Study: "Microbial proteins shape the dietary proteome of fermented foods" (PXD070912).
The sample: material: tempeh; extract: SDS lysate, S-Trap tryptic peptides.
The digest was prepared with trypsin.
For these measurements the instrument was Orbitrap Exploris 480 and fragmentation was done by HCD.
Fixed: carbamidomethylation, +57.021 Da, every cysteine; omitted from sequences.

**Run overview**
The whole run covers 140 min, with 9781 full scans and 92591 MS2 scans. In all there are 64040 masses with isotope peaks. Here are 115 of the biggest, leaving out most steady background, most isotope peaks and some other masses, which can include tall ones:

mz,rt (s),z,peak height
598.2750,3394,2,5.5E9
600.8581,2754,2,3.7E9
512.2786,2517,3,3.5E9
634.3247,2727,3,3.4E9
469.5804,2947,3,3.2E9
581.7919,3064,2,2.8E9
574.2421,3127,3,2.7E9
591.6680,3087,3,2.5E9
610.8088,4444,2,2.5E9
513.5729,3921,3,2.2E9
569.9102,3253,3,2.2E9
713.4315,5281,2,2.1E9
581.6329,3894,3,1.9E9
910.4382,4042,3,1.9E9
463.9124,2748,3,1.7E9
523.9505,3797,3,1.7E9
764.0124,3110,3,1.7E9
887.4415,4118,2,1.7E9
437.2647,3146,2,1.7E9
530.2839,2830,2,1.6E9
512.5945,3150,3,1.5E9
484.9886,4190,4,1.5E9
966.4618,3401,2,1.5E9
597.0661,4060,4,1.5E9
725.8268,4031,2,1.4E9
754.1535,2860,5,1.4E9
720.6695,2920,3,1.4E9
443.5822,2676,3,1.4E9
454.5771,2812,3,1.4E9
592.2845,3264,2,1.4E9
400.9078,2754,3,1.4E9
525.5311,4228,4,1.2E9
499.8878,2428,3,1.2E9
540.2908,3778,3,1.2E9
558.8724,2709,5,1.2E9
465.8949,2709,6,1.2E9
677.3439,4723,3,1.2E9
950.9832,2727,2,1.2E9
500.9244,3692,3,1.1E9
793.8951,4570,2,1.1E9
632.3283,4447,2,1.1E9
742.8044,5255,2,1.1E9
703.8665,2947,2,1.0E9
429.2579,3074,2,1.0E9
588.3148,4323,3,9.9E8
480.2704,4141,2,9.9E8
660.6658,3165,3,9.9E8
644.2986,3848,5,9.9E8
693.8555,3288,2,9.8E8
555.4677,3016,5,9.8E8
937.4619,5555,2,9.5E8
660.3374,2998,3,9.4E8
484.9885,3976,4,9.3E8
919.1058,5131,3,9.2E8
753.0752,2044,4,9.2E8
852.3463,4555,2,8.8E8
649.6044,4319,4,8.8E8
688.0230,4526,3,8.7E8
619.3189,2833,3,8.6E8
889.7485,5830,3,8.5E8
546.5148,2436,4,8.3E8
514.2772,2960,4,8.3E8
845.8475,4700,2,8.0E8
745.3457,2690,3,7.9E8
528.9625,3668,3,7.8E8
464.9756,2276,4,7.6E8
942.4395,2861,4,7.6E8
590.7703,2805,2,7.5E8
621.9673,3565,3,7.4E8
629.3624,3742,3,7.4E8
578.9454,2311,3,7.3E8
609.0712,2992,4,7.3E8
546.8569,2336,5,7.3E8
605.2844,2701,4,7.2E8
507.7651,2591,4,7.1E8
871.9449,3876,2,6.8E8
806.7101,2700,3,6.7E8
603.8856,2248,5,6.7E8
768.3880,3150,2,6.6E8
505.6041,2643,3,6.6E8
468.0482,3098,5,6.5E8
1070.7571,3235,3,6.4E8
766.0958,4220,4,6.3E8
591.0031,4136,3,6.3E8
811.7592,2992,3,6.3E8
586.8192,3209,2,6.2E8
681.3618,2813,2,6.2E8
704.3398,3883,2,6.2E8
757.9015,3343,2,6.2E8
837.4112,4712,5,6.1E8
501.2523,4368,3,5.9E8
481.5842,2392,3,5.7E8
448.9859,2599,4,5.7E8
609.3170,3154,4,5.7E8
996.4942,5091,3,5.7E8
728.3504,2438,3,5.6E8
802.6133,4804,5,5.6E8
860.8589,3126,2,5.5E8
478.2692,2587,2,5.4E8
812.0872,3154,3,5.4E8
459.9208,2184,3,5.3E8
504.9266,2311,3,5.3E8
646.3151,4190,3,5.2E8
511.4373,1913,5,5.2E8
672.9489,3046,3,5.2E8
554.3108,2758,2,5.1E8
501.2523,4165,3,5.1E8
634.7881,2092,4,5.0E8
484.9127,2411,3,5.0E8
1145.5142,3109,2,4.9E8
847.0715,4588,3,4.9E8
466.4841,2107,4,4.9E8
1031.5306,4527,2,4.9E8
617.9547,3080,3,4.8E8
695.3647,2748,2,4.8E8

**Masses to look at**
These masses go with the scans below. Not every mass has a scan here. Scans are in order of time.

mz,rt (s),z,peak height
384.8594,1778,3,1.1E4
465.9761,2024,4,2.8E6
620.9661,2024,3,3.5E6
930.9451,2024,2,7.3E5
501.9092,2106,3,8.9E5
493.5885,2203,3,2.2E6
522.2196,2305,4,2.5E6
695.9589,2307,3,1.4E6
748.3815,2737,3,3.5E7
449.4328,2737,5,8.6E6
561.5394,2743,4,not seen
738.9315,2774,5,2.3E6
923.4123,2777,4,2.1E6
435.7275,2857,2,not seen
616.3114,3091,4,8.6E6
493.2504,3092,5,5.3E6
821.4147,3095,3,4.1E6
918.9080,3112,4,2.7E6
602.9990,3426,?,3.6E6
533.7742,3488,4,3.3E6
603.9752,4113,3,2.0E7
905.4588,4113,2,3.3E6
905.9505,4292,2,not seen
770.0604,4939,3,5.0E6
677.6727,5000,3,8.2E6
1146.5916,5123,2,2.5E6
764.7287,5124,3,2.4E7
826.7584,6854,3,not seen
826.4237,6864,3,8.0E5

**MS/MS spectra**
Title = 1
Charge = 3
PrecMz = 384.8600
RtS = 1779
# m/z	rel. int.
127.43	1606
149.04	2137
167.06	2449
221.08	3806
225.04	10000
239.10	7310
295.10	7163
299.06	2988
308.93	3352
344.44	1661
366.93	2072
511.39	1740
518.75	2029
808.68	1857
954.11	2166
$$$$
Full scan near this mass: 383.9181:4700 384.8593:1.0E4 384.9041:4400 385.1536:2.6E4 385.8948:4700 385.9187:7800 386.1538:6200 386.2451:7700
Explained peaks:
b2: 295.10
Assignment: [Acetyl]-DHIVQQNEK [60%]

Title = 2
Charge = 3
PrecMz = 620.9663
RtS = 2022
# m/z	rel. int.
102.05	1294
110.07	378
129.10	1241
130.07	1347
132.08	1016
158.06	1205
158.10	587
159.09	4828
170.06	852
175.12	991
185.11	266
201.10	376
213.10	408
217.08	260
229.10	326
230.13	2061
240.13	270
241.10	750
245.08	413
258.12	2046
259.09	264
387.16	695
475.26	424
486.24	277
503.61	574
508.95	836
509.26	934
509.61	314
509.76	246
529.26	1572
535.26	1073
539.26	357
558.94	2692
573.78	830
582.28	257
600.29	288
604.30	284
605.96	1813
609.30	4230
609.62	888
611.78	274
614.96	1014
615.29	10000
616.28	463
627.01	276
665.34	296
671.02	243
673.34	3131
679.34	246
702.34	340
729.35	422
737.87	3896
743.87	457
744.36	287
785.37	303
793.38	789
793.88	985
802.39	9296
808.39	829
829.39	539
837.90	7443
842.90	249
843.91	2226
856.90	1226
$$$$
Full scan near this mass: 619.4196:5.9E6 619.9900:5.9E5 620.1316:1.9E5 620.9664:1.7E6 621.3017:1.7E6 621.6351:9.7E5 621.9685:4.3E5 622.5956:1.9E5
Explained peaks:
imm. E: 102.05
imm. W: 159.09
y1: 175.12
a2: 230.13
b2: 258.12
EE internal: 259.09
b3: 387.16
y4: 475.26
y13^3: 535.26
y14^3: 558.94
y9^2: 573.78
y10-H2O^2: 600.29
y5: 604.30
y10^2: 609.30
prec-H2O^3: 614.96
prec-NH3^3: 615.29
y11^2: 673.34
y12-NH3^2: 729.35
y12^2: 737.87
y13-NH3^2: 793.88
y13^2: 802.39
y14-NH3^2: 829.39
y14^2: 837.90
Assignment: WAEEKAEREQEQATR [99%]

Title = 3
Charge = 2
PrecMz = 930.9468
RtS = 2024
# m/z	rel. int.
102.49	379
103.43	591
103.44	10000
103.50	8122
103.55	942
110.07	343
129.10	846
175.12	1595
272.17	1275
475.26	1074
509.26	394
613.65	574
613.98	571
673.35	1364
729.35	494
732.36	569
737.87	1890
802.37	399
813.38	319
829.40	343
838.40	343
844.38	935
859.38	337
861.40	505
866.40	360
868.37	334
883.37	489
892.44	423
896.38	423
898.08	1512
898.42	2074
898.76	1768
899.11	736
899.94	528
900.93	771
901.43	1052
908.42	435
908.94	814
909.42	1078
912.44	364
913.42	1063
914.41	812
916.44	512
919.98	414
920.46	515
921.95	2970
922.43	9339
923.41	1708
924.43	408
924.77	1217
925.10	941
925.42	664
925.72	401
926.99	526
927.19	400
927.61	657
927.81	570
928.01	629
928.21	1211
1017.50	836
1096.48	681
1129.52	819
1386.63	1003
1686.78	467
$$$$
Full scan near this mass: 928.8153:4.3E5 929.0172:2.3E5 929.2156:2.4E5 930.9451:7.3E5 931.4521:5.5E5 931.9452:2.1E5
The same neutral mass as scan 2, in a different charge state and at about the same time. The peaks in common include scan 2's y1, y4, y11^2, y12^2 and y13^2.
Explained peaks:
y1: 175.12
y4: 475.26
y8^2: 509.26
y11^2: 673.35
y12-NH3^2: 729.35
y6: 732.36
y12^2: 737.87
y13^2: 802.37
y14-NH3^2: 829.40
b7: 844.38
y7: 861.40
prec-H2O^2: 921.95
prec-NH3^2: 922.43
y8: 1017.50
b9: 1129.52
b11: 1386.63
b14: 1686.78
Assignment: WAEEKAEREQEQATR [99%]

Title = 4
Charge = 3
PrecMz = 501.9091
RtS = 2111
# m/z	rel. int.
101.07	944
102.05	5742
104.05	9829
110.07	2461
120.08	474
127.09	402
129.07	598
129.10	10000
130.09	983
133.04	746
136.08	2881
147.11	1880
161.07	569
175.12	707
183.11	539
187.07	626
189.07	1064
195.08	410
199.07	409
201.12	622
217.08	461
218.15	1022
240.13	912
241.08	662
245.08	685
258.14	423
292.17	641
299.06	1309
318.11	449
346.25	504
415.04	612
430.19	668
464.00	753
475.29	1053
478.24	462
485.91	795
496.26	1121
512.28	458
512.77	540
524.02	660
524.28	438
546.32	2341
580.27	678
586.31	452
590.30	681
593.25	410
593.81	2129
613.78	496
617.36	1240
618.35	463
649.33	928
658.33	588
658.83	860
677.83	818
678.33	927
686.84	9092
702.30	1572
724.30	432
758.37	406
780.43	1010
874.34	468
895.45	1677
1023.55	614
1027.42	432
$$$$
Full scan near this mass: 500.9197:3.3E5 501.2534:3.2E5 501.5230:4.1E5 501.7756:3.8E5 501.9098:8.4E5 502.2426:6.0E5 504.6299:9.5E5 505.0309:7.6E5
Explained peaks:
imm. E: 102.05
imm. M: 104.05
y1-H2O: 129.10
y1-NH3: 130.09
imm. Y: 136.08
y1: 147.11
a2: 161.07
GE internal: 187.07
b2: 189.07
y2-NH3: 201.12
y2: 218.15
EK-H2O internal: 240.13
EK internal: 258.14
YK internal: 292.17
b3: 318.11
y3: 346.25
y4: 475.29
y9^2: 512.28
y5: 546.32
y10^2: 593.81
y6: 617.36
y11-H2O^2: 649.33
y11^2: 658.33
y11^2 M+1: 658.83
y12-H2O^2: 677.83
y12-NH3^2: 678.33
y12^2: 686.84
b6: 724.30
y7: 780.43
y8: 895.45
y9: 1023.55
Assignment: MGEYKDYAAEKAK [99%]

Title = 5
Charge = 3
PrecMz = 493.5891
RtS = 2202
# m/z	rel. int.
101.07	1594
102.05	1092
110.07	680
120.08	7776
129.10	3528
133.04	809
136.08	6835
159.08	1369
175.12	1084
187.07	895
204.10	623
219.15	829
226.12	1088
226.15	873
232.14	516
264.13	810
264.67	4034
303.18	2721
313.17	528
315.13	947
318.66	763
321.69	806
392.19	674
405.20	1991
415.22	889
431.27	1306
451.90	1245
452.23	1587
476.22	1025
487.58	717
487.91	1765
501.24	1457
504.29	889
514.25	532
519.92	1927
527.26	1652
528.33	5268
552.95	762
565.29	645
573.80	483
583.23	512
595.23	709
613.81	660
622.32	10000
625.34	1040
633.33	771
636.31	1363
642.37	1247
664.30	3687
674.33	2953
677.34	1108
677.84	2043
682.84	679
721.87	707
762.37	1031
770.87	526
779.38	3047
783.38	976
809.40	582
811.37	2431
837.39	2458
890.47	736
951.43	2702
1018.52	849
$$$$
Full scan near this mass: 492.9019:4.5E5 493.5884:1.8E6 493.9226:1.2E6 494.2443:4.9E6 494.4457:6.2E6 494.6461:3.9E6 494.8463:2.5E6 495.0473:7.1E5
Explained peaks:
imm. F: 120.08
imm. Y: 136.08
AD-CO internal: 159.08
y1: 175.12
AD internal: 187.07
PK internal: 226.15
y2: 232.14
b5^2: 264.13
y5^2: 264.67
y3: 303.18
y6-NH3^2: 313.17
y6^2: 321.69
y4: 431.27
b8^2: 476.22
prec-H2O^3: 487.58
prec-NH3^3: 487.91
b5: 527.26
y5: 528.33
y6-NH3: 625.34
y6: 642.37
b6: 674.33
y12-NH3^2: 682.84
a7: 809.40
b7: 837.39
b8: 951.43
Assignment: PSRADFYNPKAGR [90%]
Apparently also in the isolation window: QRESYFVDAQPQQKEEGSKGR/5 at m/z 494.25, with b4 501.24, y6 633.33, b5 664.30, y7 762.37, b6 811.37, y8 890.47, y9 1018.52

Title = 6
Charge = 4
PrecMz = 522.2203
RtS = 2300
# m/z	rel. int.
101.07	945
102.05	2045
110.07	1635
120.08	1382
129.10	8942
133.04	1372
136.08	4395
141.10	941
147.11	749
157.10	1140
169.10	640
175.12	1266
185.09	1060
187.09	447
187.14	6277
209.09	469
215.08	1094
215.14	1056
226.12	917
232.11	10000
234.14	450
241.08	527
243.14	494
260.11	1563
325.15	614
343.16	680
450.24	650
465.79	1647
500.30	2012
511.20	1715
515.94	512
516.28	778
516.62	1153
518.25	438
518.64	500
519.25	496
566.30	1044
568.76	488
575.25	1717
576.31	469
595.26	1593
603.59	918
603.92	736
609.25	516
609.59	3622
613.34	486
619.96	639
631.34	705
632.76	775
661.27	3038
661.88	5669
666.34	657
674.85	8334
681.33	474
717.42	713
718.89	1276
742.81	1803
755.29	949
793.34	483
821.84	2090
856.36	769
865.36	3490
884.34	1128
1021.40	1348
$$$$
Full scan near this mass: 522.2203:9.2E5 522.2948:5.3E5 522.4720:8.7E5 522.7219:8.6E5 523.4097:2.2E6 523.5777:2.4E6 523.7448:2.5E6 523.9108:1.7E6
Explained peaks:
imm. H: 110.07
a1: 133.04
imm. Y: 136.08
PS-CO internal: 157.10
y1: 175.12
PS internal: 185.09
a2: 232.11
b2: 260.11
PSGT internal: 343.16
y7^2: 511.20
y8^2: 575.25
y4: 595.26
y15^3: 609.59
y9^2: 632.76
y10^2: 661.27
y11^2: 742.81
y5: 755.29
y12^2: 793.34
y13^2: 821.84
y14-H2O^2: 856.36
y14^2: 865.36
y6: 884.34
y7: 1021.40
Assignment: CVPSGTYGN[Deamidated]KHQ[Deamidated]CPCYR [98%]

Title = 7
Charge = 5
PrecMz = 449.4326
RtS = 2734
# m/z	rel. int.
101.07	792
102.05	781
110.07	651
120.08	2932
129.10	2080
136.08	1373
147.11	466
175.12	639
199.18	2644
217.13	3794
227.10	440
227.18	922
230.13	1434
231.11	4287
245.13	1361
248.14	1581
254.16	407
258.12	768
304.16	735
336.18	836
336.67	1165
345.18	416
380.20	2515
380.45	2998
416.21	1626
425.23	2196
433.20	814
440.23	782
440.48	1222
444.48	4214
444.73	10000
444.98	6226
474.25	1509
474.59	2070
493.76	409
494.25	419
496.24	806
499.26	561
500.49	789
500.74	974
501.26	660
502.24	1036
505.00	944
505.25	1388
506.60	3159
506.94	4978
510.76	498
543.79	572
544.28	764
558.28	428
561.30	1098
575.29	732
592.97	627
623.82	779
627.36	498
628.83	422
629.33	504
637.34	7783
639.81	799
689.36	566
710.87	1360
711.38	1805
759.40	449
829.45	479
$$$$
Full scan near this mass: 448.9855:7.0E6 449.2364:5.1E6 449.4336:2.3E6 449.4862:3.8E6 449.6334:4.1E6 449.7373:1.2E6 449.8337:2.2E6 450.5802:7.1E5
Explained peaks:
imm. Q: 101.07
imm. E: 102.05
imm. H: 110.07
y1-H2O: 129.10
imm. Y: 136.08
y1: 147.11
a2: 199.18
b2: 227.18
y8^2: 493.76
y4: 499.26
y12^3: 502.24
y9^2: 558.28
y5: 627.36
y10^2: 639.81
Assignment: LLPEKGTPEYEEMVKSHQK [90%]

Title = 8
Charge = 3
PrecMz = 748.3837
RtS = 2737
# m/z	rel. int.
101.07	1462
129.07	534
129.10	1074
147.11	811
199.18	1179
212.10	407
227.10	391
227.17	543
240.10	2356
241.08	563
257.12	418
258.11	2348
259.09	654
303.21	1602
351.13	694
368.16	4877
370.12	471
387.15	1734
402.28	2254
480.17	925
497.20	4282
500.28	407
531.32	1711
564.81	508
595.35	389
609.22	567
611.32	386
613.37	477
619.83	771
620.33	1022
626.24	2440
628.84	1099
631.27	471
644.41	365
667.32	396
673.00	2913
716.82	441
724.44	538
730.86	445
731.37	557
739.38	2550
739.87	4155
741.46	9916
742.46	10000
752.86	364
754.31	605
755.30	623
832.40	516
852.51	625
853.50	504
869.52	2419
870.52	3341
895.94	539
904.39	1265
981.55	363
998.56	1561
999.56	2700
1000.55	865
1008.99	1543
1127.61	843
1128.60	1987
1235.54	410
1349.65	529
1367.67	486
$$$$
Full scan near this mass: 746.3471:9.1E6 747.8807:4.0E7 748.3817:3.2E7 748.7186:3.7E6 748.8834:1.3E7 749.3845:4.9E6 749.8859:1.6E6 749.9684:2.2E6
Explained peaks:
imm. Q: 101.07
y1-H2O: 129.10
y1: 147.11
a2: 199.18
b2: 227.17
b10^2: 564.81
y17^3: 673.00
y12^2: 752.86
y15^2: 895.94
y17^2: 1008.99
b10: 1128.60
Assignment: LLPEKGTPEYEEMVKSHQK [90%]

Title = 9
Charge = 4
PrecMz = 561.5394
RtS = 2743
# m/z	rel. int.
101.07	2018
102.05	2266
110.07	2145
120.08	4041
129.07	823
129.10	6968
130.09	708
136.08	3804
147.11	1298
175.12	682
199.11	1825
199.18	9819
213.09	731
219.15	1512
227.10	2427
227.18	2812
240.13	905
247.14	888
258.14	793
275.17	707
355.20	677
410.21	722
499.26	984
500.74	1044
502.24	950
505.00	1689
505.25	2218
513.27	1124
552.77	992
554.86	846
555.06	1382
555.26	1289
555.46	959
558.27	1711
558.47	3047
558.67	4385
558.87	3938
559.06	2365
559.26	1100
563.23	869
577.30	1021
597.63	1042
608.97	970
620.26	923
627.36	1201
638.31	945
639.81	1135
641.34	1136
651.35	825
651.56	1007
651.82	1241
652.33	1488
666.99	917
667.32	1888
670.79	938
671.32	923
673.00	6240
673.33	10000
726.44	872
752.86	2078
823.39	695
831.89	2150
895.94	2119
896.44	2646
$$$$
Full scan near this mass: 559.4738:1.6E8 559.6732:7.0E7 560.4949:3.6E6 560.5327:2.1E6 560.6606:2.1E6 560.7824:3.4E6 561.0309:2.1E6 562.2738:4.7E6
Same neutral mass as scan 8, at another charge and at about the same time. Recurring here: scan 8's b2, y1, y12^2, y15^2 and y17^3.
Explained peaks:
imm. Q: 101.07
imm. E: 102.05
imm. H: 110.07
y1-H2O: 129.10
y1-NH3: 130.09
imm. Y: 136.08
y1: 147.11
a2: 199.18
b2: 227.18
y2-NH3: 258.14
y2: 275.17
y6-NH3^2: 355.20
y4: 499.26
y12^3: 502.24
y17^4: 505.00
y17^4 M+1: 505.25
PEKGT internal: 513.27
y9^2: 558.27
y15^3: 597.63
y5: 627.36
y10^2: 639.81
y17^3: 673.00
y17^3 M+1: 673.33
y12^2: 752.86
y14-NH3^2: 823.39
y14^2: 831.89
y15^2: 895.94
y15^2 M+1: 896.44
Assignment: LLPEKGTPEYEEMVKSHQK [99%]

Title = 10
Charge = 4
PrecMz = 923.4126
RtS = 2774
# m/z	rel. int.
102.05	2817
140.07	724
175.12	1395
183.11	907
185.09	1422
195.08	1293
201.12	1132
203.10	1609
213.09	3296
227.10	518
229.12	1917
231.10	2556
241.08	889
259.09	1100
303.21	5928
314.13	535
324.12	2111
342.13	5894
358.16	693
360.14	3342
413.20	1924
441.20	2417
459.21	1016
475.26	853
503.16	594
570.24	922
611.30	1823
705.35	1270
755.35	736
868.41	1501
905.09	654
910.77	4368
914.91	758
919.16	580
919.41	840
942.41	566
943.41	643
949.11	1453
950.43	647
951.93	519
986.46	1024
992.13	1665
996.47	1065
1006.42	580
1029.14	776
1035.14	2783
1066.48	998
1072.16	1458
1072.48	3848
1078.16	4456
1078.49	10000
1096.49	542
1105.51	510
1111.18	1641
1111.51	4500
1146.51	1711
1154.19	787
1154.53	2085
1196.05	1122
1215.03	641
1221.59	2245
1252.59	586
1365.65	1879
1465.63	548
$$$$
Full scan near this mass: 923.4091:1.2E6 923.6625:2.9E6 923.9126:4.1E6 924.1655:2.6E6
Explained peaks:
a1: 102.05
y1: 175.12
VT-H2O internal: 183.11
VT internal: 201.12
a2: 203.10
b2-H2O: 213.09
PE internal: 227.10
EV internal: 229.12
b2: 231.10
EE-H2O internal: 241.08
EE internal: 259.09
y2: 303.21
b3-H2O: 342.13
EVE internal: 358.16
b3: 360.14
b4-H2O: 441.20
b4: 459.21
y4: 475.26
EEED internal: 503.16
b5-H2O: 570.24
y10^2: 611.30
y6: 705.35
y7: 868.41
y22^3: 910.77
prec-NH3^4: 919.16
prec-NH3^4 M+1: 919.41
y15-NH3^2: 943.41
y23^3: 949.11
y15^2: 951.93
y24^3: 992.13
y8: 996.47
y25^3: 1035.14
y26^3: 1078.16
y26^3 M+1: 1078.49
y27^3: 1111.18
y27^3 M+1: 1111.51
y18^2: 1146.51
y28^3: 1154.19
y28^3 M+1: 1154.53
y19^2: 1196.05
y10: 1221.59
y20^2: 1252.59
y22^2: 1365.65
Assignment: ETEVEEEDPELVTCKHQCQQPQQYTEGDKR [99%]

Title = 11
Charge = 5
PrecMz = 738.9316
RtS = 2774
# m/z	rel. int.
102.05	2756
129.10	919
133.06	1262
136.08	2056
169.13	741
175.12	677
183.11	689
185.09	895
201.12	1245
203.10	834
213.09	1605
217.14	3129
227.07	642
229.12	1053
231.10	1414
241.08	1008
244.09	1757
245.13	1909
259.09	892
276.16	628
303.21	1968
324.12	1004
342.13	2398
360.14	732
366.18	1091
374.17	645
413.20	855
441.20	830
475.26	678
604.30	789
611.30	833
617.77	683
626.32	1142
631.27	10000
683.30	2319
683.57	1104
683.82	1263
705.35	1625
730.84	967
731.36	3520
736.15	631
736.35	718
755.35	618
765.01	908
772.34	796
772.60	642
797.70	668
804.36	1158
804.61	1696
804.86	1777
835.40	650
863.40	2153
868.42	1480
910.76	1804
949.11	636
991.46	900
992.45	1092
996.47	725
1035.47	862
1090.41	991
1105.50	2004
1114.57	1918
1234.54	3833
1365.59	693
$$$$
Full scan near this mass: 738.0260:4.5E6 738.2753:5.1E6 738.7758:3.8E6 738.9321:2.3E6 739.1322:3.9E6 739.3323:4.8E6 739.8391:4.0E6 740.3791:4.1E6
The same neutral mass as scan 10, in a different charge state and at about the same time. Recurring here: scan 10's y2, y4, y6, y7, y8, y10^2, y22^3 and y23^3.
Explained peaks:
a1: 102.05
imm. Y: 136.08
y1: 175.12
a2: 203.10
b2-H2O: 213.09
b2: 231.10
y2: 303.21
b3-H2O: 342.13
b3: 360.14
b4-H2O: 441.20
y4: 475.26
y5: 604.30
y10^2: 611.30
y6: 705.35
y12-NH3^2: 730.84
y19^3: 797.70
y20^3: 835.40
y7: 868.42
y22^3: 910.76
y23^3: 949.11
y8: 996.47
Assignment: ETEVEEEDPELVTCKHQCQQPQQYTEGDKR [90%]
Apparently also in the isolation window: IMENQSEELEEK/2 at m/z 739.84, with b2 245.13, y2 276.16, b3 374.17, y7 863.40, y8 991.46, y9 1105.50, y10 1234.54, y11 1365.59

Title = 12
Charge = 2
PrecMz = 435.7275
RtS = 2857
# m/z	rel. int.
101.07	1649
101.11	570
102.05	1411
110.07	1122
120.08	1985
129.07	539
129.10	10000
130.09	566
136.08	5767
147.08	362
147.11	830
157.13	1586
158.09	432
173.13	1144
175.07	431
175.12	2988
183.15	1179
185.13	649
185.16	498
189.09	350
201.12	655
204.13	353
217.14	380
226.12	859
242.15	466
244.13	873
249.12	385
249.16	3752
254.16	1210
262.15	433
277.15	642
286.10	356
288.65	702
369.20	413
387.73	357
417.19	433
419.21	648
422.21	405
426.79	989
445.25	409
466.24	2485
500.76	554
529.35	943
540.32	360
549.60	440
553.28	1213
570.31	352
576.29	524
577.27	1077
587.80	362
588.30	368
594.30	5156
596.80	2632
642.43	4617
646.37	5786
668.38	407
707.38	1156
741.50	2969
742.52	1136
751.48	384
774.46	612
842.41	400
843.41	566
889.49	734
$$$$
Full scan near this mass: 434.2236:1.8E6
Explained peaks:
imm. Q: 101.07
imm. F: 120.08
imm. Y: 136.08
y1-NH3: 158.09
y1: 175.12
a2: 249.16
y2: 262.15
b2: 277.15
y5-H2O^2: 288.65
y4: 466.24
y5-H2O: 576.29
y5-NH3: 577.27
y5: 594.30
y6: 707.38
Assignment: YLQGFSR [98%]

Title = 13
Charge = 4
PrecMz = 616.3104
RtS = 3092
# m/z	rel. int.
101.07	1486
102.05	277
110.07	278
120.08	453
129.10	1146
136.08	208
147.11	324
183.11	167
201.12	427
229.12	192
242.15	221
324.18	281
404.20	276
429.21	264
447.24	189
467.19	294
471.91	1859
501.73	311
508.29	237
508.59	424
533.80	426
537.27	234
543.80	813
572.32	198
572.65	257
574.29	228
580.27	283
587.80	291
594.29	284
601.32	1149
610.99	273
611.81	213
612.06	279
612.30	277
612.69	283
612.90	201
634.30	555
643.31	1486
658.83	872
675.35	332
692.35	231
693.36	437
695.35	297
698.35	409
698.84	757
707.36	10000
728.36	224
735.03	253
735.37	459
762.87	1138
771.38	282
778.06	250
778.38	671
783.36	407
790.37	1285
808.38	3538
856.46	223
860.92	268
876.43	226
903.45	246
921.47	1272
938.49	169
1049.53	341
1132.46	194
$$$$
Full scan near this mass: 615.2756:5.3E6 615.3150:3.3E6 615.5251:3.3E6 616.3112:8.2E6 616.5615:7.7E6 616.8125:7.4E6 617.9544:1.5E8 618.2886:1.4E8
Explained peaks:
imm. Q: 101.07
a1: 102.05
imm. H: 110.07
y1-H2O: 129.10
y1: 147.11
a2: 201.12
b2: 229.12
IQ internal: 242.15
HDVD internal: 467.19
y13^3: 471.91
y9^2: 508.29
y10^2: 543.80
b5: 594.29
y11^2: 601.32
prec-H2O^4: 611.81
prec-NH3^4: 612.06
prec-NH3^4 M+1: 612.30
y12^2: 658.83
b6-H2O: 675.35
b6: 693.36
y13-H2O^2: 698.35
y13-NH3^2: 698.84
y13^2: 707.36
y14-NH3^2: 762.87
y14^2: 771.38
b7-H2O: 790.37
b7: 808.38
y7-NH3: 856.46
y16-H2O^2: 876.43
b8-H2O: 903.45
b8: 921.47
b9: 1049.53
Assignment: EVIHDVDIQPDDAAAAREVRDK [99%]

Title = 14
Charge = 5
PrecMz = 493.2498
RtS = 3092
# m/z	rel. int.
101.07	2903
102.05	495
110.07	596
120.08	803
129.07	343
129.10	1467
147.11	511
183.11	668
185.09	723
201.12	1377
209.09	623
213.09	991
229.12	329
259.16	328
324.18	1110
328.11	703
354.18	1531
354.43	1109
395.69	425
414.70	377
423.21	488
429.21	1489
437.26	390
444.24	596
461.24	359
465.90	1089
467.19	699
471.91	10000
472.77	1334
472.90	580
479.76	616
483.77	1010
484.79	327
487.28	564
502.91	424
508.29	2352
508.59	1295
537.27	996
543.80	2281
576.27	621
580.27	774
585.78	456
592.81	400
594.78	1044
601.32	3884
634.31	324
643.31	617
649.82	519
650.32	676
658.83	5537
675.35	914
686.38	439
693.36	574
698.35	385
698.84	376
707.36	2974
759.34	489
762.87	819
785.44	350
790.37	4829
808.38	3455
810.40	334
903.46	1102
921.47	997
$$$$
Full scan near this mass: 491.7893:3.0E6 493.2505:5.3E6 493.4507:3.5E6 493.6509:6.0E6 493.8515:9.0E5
The same neutral mass as scan 13, in a different charge state and at about the same time. Recurring here: scan 13's b8, y1, y9^2, y10^2, y11^2, y12^2, y13^2 and y13^3.
Explained peaks:
imm. Q: 101.07
a1: 102.05
imm. H: 110.07
y1-H2O: 129.10
y1: 147.11
PD-CO internal: 185.09
a2: 201.12
PD internal: 213.09
b2: 229.12
y4^2: 259.16
PDD internal: 328.11
b7-H2O^2: 395.69
HDVD internal: 467.19
y13^3: 471.91
y8^2: 472.77
y9^2: 508.29
y10^2: 543.80
b5-H2O: 576.27
y11-NH3^2: 592.81
y11^2: 601.32
y12-H2O^2: 649.82
y12-NH3^2: 650.32
y12^2: 658.83
b6-H2O: 675.35
b6: 693.36
y13-H2O^2: 698.35
y13-NH3^2: 698.84
y13^2: 707.36
y14-NH3^2: 762.87
b7-H2O: 790.37
b7: 808.38
b8-H2O: 903.46
b8: 921.47
Assignment: EVIHDVDIQPDDAAAAREVRDK [99%]

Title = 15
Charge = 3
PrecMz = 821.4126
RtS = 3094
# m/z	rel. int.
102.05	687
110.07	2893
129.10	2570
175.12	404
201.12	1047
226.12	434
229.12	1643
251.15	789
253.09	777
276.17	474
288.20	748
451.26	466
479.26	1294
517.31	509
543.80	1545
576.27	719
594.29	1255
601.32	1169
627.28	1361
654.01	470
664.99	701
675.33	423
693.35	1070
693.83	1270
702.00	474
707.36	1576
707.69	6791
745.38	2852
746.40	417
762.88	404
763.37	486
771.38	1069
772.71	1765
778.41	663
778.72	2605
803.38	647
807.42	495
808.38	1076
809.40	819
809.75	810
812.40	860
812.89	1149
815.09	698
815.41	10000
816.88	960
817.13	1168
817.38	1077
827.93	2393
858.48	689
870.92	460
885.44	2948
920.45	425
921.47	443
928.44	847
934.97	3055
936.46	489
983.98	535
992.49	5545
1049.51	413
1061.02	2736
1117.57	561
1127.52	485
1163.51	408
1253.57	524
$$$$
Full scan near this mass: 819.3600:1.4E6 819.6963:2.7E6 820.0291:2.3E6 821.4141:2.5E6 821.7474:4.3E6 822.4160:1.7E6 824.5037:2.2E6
Same neutral mass as scan 14, at another charge and at about the same time. Shared peaks include that scan's b2, b6, b7, b8, y10^2, y11^2 and y13^2.
Explained peaks:
a1: 102.05
imm. H: 110.07
y1-H2O: 129.10
a2: 201.12
QP internal: 226.12
b2: 229.12
IH internal: 251.15
HD internal: 253.09
a4: 451.26
b4: 479.26
y4: 517.31
y10^2: 543.80
b5: 594.29
y11^2: 601.32
b6: 693.35
y13^2: 707.36
y20^3: 745.38
y14-NH3^2: 762.88
y14^2: 771.38
b7: 808.38
prec-H2O^3: 815.41
y15^2: 827.93
y16^2: 885.44
b8: 921.47
y17^2: 934.97
y18-NH3^2: 983.98
y18^2: 992.49
b9: 1049.51
y19^2: 1061.02
y20^2: 1117.57
Assignment: EVIHDVDIQPDDAAAAREVRDK [99%]

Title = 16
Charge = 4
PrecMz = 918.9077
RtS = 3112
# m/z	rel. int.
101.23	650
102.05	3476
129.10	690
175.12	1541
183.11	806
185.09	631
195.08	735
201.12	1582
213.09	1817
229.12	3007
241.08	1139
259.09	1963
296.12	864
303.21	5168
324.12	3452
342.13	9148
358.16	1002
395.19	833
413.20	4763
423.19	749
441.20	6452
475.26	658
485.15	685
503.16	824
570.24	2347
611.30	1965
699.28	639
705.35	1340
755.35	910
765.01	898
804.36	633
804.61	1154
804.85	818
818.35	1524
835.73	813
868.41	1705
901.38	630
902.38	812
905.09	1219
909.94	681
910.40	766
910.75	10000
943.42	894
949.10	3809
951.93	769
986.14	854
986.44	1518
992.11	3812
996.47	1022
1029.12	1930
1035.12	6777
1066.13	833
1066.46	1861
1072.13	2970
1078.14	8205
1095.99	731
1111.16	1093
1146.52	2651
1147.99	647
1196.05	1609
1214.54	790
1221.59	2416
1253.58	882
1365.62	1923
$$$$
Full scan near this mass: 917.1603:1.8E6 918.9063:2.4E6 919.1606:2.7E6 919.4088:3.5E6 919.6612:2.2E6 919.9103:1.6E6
Against scan 10, the neutral mass is about 18.02 Da lighter. Recurring here: scan 10's y19^2, y22^2, y22^3, y23^3, y24^3, y25^3, y26^3 and y27^3. Shifted by that mass: scan 10's b3 to 342.13, b4 to 441.20.
Explained peaks:
a1: 102.05
y1: 175.12
VT-H2O internal: 183.11
a2: 185.09
b2-H2O: 195.08
VT internal: 201.12
b2: 213.09
EV internal: 229.12
EE-H2O internal: 241.08
EE internal: 259.09
y2: 303.21
b3-H2O: 324.12
b3: 342.13
EVE internal: 358.16
a4: 413.20
b4-H2O: 423.19
b4: 441.20
y4: 475.26
EEED internal: 503.16
b5: 570.24
y10^2: 611.30
b6: 699.28
y6: 705.35
y7: 868.41
y22^3: 910.75
y15-NH3^2: 943.42
y23^3: 949.10
y15^2: 951.93
y24^3: 992.11
y8: 996.47
y25^3: 1035.12
y26^3: 1078.14
y17^2: 1095.99
y27^3: 1111.16
y18^2: 1146.52
y19^2: 1196.05
y10: 1221.59
y22^2: 1365.62
Assignment: ET[Dehydrated]EVEEEDPELVTCKHQCQQPQQYTEGDKR [55%]; or E[Dehydrated]TEVEEEDPELVTCKHQCQQPQQYTEGDKR [25%]; or ETE[Dehydrated]VEEEDPELVTCKHQCQQPQQYTEGDKR [5%]
Too few site-determining ions to place the modification firmly.

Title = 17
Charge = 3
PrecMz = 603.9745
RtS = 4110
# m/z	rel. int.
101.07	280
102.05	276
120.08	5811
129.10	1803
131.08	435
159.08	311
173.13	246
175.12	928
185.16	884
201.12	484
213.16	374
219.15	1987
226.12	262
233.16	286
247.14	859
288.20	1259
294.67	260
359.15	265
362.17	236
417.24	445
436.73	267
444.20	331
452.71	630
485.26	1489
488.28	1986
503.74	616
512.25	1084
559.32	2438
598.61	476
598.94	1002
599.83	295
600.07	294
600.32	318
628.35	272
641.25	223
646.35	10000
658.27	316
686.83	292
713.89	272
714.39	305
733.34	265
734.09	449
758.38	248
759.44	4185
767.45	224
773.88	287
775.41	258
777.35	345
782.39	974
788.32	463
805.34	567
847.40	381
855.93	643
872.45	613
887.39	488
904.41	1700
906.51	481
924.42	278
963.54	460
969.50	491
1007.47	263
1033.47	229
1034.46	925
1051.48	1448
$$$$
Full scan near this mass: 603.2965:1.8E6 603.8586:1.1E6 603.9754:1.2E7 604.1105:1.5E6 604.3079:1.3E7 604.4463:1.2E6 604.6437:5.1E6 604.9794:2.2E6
Explained peaks:
imm. Q: 101.07
imm. E: 102.05
imm. F: 120.08
SA-CO internal: 131.08
SA internal: 159.08
IS-CO internal: 173.13
y1: 175.12
IS internal: 201.12
a2: 219.15
b2: 247.14
y2: 288.20
DKD internal: 359.15
b3: 362.17
y3: 417.24
b8-NH3^2: 444.20
b8^2: 452.71
y4: 488.28
y5: 559.32
y6-H2O: 628.35
y6: 646.35
y7: 759.44
y14-NH3^2: 773.88
y14^2: 782.39
b7: 847.40
y15^2: 855.93
b8-NH3: 887.39
b8: 904.41
b9-H2O: 1033.47
b9-NH3: 1034.46
b9: 1051.48
Assignment: VFDKDQNGFISAAELR [99%]

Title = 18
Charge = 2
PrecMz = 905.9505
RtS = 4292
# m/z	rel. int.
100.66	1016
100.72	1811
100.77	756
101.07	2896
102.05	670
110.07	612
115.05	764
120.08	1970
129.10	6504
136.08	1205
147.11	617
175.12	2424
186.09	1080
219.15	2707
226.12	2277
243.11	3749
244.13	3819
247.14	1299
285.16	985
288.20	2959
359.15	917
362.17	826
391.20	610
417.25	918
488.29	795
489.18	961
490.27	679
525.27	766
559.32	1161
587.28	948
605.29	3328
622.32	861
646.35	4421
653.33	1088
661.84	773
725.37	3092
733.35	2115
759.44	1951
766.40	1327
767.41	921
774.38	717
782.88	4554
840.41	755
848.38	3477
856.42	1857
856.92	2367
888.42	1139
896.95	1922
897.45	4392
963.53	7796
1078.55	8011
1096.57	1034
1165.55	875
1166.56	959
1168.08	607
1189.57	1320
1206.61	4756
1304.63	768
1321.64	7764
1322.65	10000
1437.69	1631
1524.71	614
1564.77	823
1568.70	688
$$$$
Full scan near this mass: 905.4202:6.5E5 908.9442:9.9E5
Compared with scan 17, this peptide measures about 0.98 Da heavier. The peaks in common include scan 17's b2, b3, y1, y2, y3, y5, y6 and y7. Moved by the same mass, divided by the ion's charge: that scan's b7 to 848.38, y14^2 to 782.88, y15^2 to 856.42.
Explained peaks:
imm. Q: 101.07
imm. E: 102.05
imm. F: 120.08
y1: 175.12
a2: 219.15
DK internal: 244.13
b2: 247.14
y2: 288.20
DKD internal: 359.15
b3: 362.17
FDK internal: 391.20
y3: 417.25
b4: 490.27
y5: 559.32
b5-H2O: 587.28
b5: 605.29
y6: 646.35
y13^2: 725.37
b6: 733.35
y7: 759.44
y14^2: 782.88
b7: 848.38
y15^2: 856.42
y15^2 M+1: 856.92
prec-H2O^2: 896.95
prec-NH3^2: 897.45
y9: 963.53
y10: 1078.55
b10: 1165.55
b10 M+1: 1166.56
y11: 1206.61
y12: 1321.64
y12 M+1: 1322.65
y14: 1564.77
Assignment: VFDKDQN[Deamidated]GFISAAELR [99%]

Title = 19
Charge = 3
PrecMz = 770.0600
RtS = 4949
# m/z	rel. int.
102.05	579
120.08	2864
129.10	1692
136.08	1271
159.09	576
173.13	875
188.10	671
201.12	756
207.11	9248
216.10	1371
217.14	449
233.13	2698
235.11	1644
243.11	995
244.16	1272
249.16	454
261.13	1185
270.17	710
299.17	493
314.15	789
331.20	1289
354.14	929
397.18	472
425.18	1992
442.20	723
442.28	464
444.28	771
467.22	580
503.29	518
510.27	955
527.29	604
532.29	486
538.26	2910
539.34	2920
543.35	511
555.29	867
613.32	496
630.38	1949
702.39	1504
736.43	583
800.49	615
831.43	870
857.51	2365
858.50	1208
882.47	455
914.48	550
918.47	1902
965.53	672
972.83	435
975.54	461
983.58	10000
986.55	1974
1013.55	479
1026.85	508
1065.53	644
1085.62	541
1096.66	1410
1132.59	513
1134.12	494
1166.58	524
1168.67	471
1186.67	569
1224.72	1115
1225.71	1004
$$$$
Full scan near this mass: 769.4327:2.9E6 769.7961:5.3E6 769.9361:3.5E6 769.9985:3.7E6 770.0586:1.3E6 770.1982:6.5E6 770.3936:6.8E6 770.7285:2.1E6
Explained peaks:
imm. E: 102.05
imm. F: 120.08
imm. Y: 136.08
a2: 233.13
b2: 261.13
y5^2: 270.17
y4: 442.28
b11-H2O^2: 613.32
y6: 702.39
y7: 831.43
b8: 914.48
y8: 918.47
b9: 1013.55
y9: 1065.53
y10: 1166.58
Assignment: M[Oxidation]IPTKPMVVETFSEYPPLGR [85%]; or MIPTKPM[Oxidation]VVETFSEYPPLGR [15%]
Too few site-determining ions to place the modification firmly.

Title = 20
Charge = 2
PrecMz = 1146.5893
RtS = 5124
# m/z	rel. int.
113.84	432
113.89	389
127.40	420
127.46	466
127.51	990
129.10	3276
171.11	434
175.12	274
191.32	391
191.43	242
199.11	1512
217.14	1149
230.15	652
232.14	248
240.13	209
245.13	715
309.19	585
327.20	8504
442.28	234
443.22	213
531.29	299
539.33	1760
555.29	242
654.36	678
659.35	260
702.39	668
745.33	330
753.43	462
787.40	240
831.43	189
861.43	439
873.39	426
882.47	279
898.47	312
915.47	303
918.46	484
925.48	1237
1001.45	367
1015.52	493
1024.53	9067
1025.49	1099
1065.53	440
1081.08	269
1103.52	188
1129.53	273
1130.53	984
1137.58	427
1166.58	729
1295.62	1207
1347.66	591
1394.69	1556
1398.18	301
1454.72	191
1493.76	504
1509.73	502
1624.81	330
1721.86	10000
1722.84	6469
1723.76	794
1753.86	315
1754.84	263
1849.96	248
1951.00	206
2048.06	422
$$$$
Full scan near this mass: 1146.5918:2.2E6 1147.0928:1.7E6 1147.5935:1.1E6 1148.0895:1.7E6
Compared with scan 19, the neutral mass is about 15.99 Da lighter. Recurring here: scan 19's y4, y6, y7, y8, y9 and y10. Moved by the same mass: scan 19's b2 to 245.13, b8 to 898.47.
Explained peaks:
LG internal: 171.11
y1: 175.12
PT internal: 199.11
a2: 217.14
TK internal: 230.15
y2: 232.14
b2: 245.13
PTK-H2O internal: 309.19
PTK internal: 327.20
y4: 442.28
b4: 443.22
y5: 539.33
b10-NH3^2: 555.29
PTKPMV internal: 654.36
y6: 702.39
y7: 831.43
y15^2: 861.43
b8: 898.47
y8: 918.46
y16^2: 925.48
y18-H2O^2: 1015.52
y18^2: 1024.53
y9: 1065.53
y19^2: 1081.08
prec-H2O^2: 1137.58
y10: 1166.58
y11: 1295.62
y12: 1394.69
y13: 1493.76
y14: 1624.81
y15: 1721.86
b15: 1753.86
y16: 1849.96
y17: 1951.00
y18: 2048.06
Assignment: MIPTKPMVVETFSEYPPLGR [99%]

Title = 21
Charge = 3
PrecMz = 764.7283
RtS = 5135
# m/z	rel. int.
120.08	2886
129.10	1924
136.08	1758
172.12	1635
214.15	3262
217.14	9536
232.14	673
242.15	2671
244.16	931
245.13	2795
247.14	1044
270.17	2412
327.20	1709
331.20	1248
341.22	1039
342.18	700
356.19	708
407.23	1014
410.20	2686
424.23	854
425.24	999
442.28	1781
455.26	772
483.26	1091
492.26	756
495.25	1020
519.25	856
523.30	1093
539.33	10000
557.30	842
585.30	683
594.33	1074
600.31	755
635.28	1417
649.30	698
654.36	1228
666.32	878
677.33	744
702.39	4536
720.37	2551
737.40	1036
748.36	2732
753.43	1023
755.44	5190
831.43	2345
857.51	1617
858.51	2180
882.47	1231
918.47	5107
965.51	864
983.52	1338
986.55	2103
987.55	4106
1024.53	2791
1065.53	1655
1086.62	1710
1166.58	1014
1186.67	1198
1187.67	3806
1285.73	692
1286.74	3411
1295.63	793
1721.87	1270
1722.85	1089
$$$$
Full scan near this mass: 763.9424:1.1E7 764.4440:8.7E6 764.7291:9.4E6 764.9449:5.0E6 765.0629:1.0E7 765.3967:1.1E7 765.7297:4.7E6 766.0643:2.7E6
Same neutral mass as scan 20, in a different charge state and at about the same time. The peaks in common include that scan's y6, y7, y8, y9, y10, y11, y15 and y18^2.
Explained peaks:
imm. F: 120.08
imm. Y: 136.08
a2: 217.14
y2: 232.14
b2: 245.13
y5^2: 270.17
PTK internal: 327.20
y4: 442.28
y5: 539.33
PTKPMV internal: 654.36
y6: 702.39
y7: 831.43
y8: 918.47
y18^2: 1024.53
y9: 1065.53
y10: 1166.58
y11: 1295.63
y15: 1721.87
Assignment: MIPTKPMVVETFSEYPPLGR [99%]
Apparently also in the isolation window: QIVTVEGGLSVISPK/2 at m/z 763.94, with b2 242.15, y2 244.16, y3 331.20, b3 341.22, y9 857.51, y10 986.55, y12 1186.67, y13 1285.73

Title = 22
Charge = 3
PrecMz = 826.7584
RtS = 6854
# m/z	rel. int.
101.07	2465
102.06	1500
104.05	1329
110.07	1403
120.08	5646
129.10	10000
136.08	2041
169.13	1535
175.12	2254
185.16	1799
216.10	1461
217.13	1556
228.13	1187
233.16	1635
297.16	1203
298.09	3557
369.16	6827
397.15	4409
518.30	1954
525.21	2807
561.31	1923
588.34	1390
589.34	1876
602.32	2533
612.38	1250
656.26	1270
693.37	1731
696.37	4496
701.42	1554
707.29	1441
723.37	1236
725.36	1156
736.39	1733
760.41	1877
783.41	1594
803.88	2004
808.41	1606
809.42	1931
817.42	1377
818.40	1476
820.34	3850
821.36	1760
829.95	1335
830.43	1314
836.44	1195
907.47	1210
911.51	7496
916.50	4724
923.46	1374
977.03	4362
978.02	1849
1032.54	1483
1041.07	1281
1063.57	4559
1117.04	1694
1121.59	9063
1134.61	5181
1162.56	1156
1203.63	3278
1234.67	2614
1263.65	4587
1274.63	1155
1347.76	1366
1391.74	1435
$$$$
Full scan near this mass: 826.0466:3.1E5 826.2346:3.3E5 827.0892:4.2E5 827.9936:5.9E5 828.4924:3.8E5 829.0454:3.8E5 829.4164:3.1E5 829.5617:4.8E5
Explained peaks:
imm. Q: 101.07
imm. E: 102.06
imm. H: 110.07
imm. F: 120.08
y1-H2O: 129.10
imm. Y: 136.08
y12^2: 602.32
y20^3: 693.37
b6: 707.29
y7: 723.37
y8: 836.44
y9: 907.47
y12: 1203.63
b11: 1274.63
Assignment: DFHGSYIPPFLPAQALEGFGVSK at M+1 [40%]

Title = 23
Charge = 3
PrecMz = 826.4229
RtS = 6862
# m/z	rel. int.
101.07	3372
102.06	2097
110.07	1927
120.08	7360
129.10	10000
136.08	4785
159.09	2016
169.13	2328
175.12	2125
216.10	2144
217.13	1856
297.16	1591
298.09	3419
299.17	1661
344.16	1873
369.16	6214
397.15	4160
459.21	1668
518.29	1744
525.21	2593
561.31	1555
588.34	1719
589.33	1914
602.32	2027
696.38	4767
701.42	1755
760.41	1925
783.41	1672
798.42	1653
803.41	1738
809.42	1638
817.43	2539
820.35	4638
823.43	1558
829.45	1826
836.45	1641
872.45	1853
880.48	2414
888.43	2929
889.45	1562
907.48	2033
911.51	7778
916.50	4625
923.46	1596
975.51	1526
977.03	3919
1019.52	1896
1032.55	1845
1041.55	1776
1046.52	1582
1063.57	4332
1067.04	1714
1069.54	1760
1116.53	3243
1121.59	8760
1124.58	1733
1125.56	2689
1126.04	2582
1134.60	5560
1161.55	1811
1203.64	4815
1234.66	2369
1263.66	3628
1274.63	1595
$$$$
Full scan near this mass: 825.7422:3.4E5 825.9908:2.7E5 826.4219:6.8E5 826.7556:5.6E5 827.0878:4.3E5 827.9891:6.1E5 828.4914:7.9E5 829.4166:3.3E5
Explained peaks:
imm. Q: 101.07
imm. E: 102.06
imm. H: 110.07
imm. F: 120.08
y1-H2O: 129.10
imm. Y: 136.08
b8^2: 459.21
y12^2: 602.32
b7: 820.35
y16^2: 829.45
y8: 836.45
y9: 907.48
b10: 1161.55
y12: 1203.64
b11: 1274.63
Assignment: DFHGSYIPPFLPAQALEGFGVSK [90%]

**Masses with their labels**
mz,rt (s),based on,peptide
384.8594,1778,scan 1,[Acetyl]-DHIVQQNEK (uncertain)
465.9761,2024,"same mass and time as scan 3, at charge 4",WAEEKAEREQEQATR
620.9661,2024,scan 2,WAEEKAEREQEQATR
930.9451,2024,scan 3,WAEEKAEREQEQATR
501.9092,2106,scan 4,MGEYKDYAAEKAK
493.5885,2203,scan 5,PSRADFYNPKAGR
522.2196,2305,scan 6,CVPSGTYGN[Deamidated]KHQ[Deamidated]CPCYR
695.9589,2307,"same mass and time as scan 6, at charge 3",CVPSGTYGN[Deamidated]KHQ[Deamidated]CPCYR
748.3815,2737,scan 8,LLPEKGTPEYEEMVKSHQK
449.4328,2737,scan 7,LLPEKGTPEYEEMVKSHQK
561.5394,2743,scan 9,LLPEKGTPEYEEMVKSHQK
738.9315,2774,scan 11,ETEVEEEDPELVTCKHQCQQPQQYTEGDKR
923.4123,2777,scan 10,ETEVEEEDPELVTCKHQCQQPQQYTEGDKR
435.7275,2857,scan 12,YLQGFSR
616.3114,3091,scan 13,EVIHDVDIQPDDAAAAREVRDK
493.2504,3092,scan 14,EVIHDVDIQPDDAAAAREVRDK
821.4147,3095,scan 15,EVIHDVDIQPDDAAAAREVRDK
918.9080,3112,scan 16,ET[Dehydrated]EVEEEDPELVTCKHQCQQPQQYTEGDKR (site uncertain)
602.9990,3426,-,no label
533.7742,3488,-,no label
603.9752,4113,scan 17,VFDKDQNGFISAAELR
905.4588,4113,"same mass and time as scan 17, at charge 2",VFDKDQNGFISAAELR
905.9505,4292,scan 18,VFDKDQN[Deamidated]GFISAAELR
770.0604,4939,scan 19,M[Oxidation]IPTKPMVVETFSEYPPLGR (site uncertain)
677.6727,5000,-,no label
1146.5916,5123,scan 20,MIPTKPMVVETFSEYPPLGR
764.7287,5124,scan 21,MIPTKPMVVETFSEYPPLGR
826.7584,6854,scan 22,DFHGSYIPPFLPAQALEGFGVSK at M+1 (only a guess)
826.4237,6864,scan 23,DFHGSYIPPFLPAQALEGFGVSK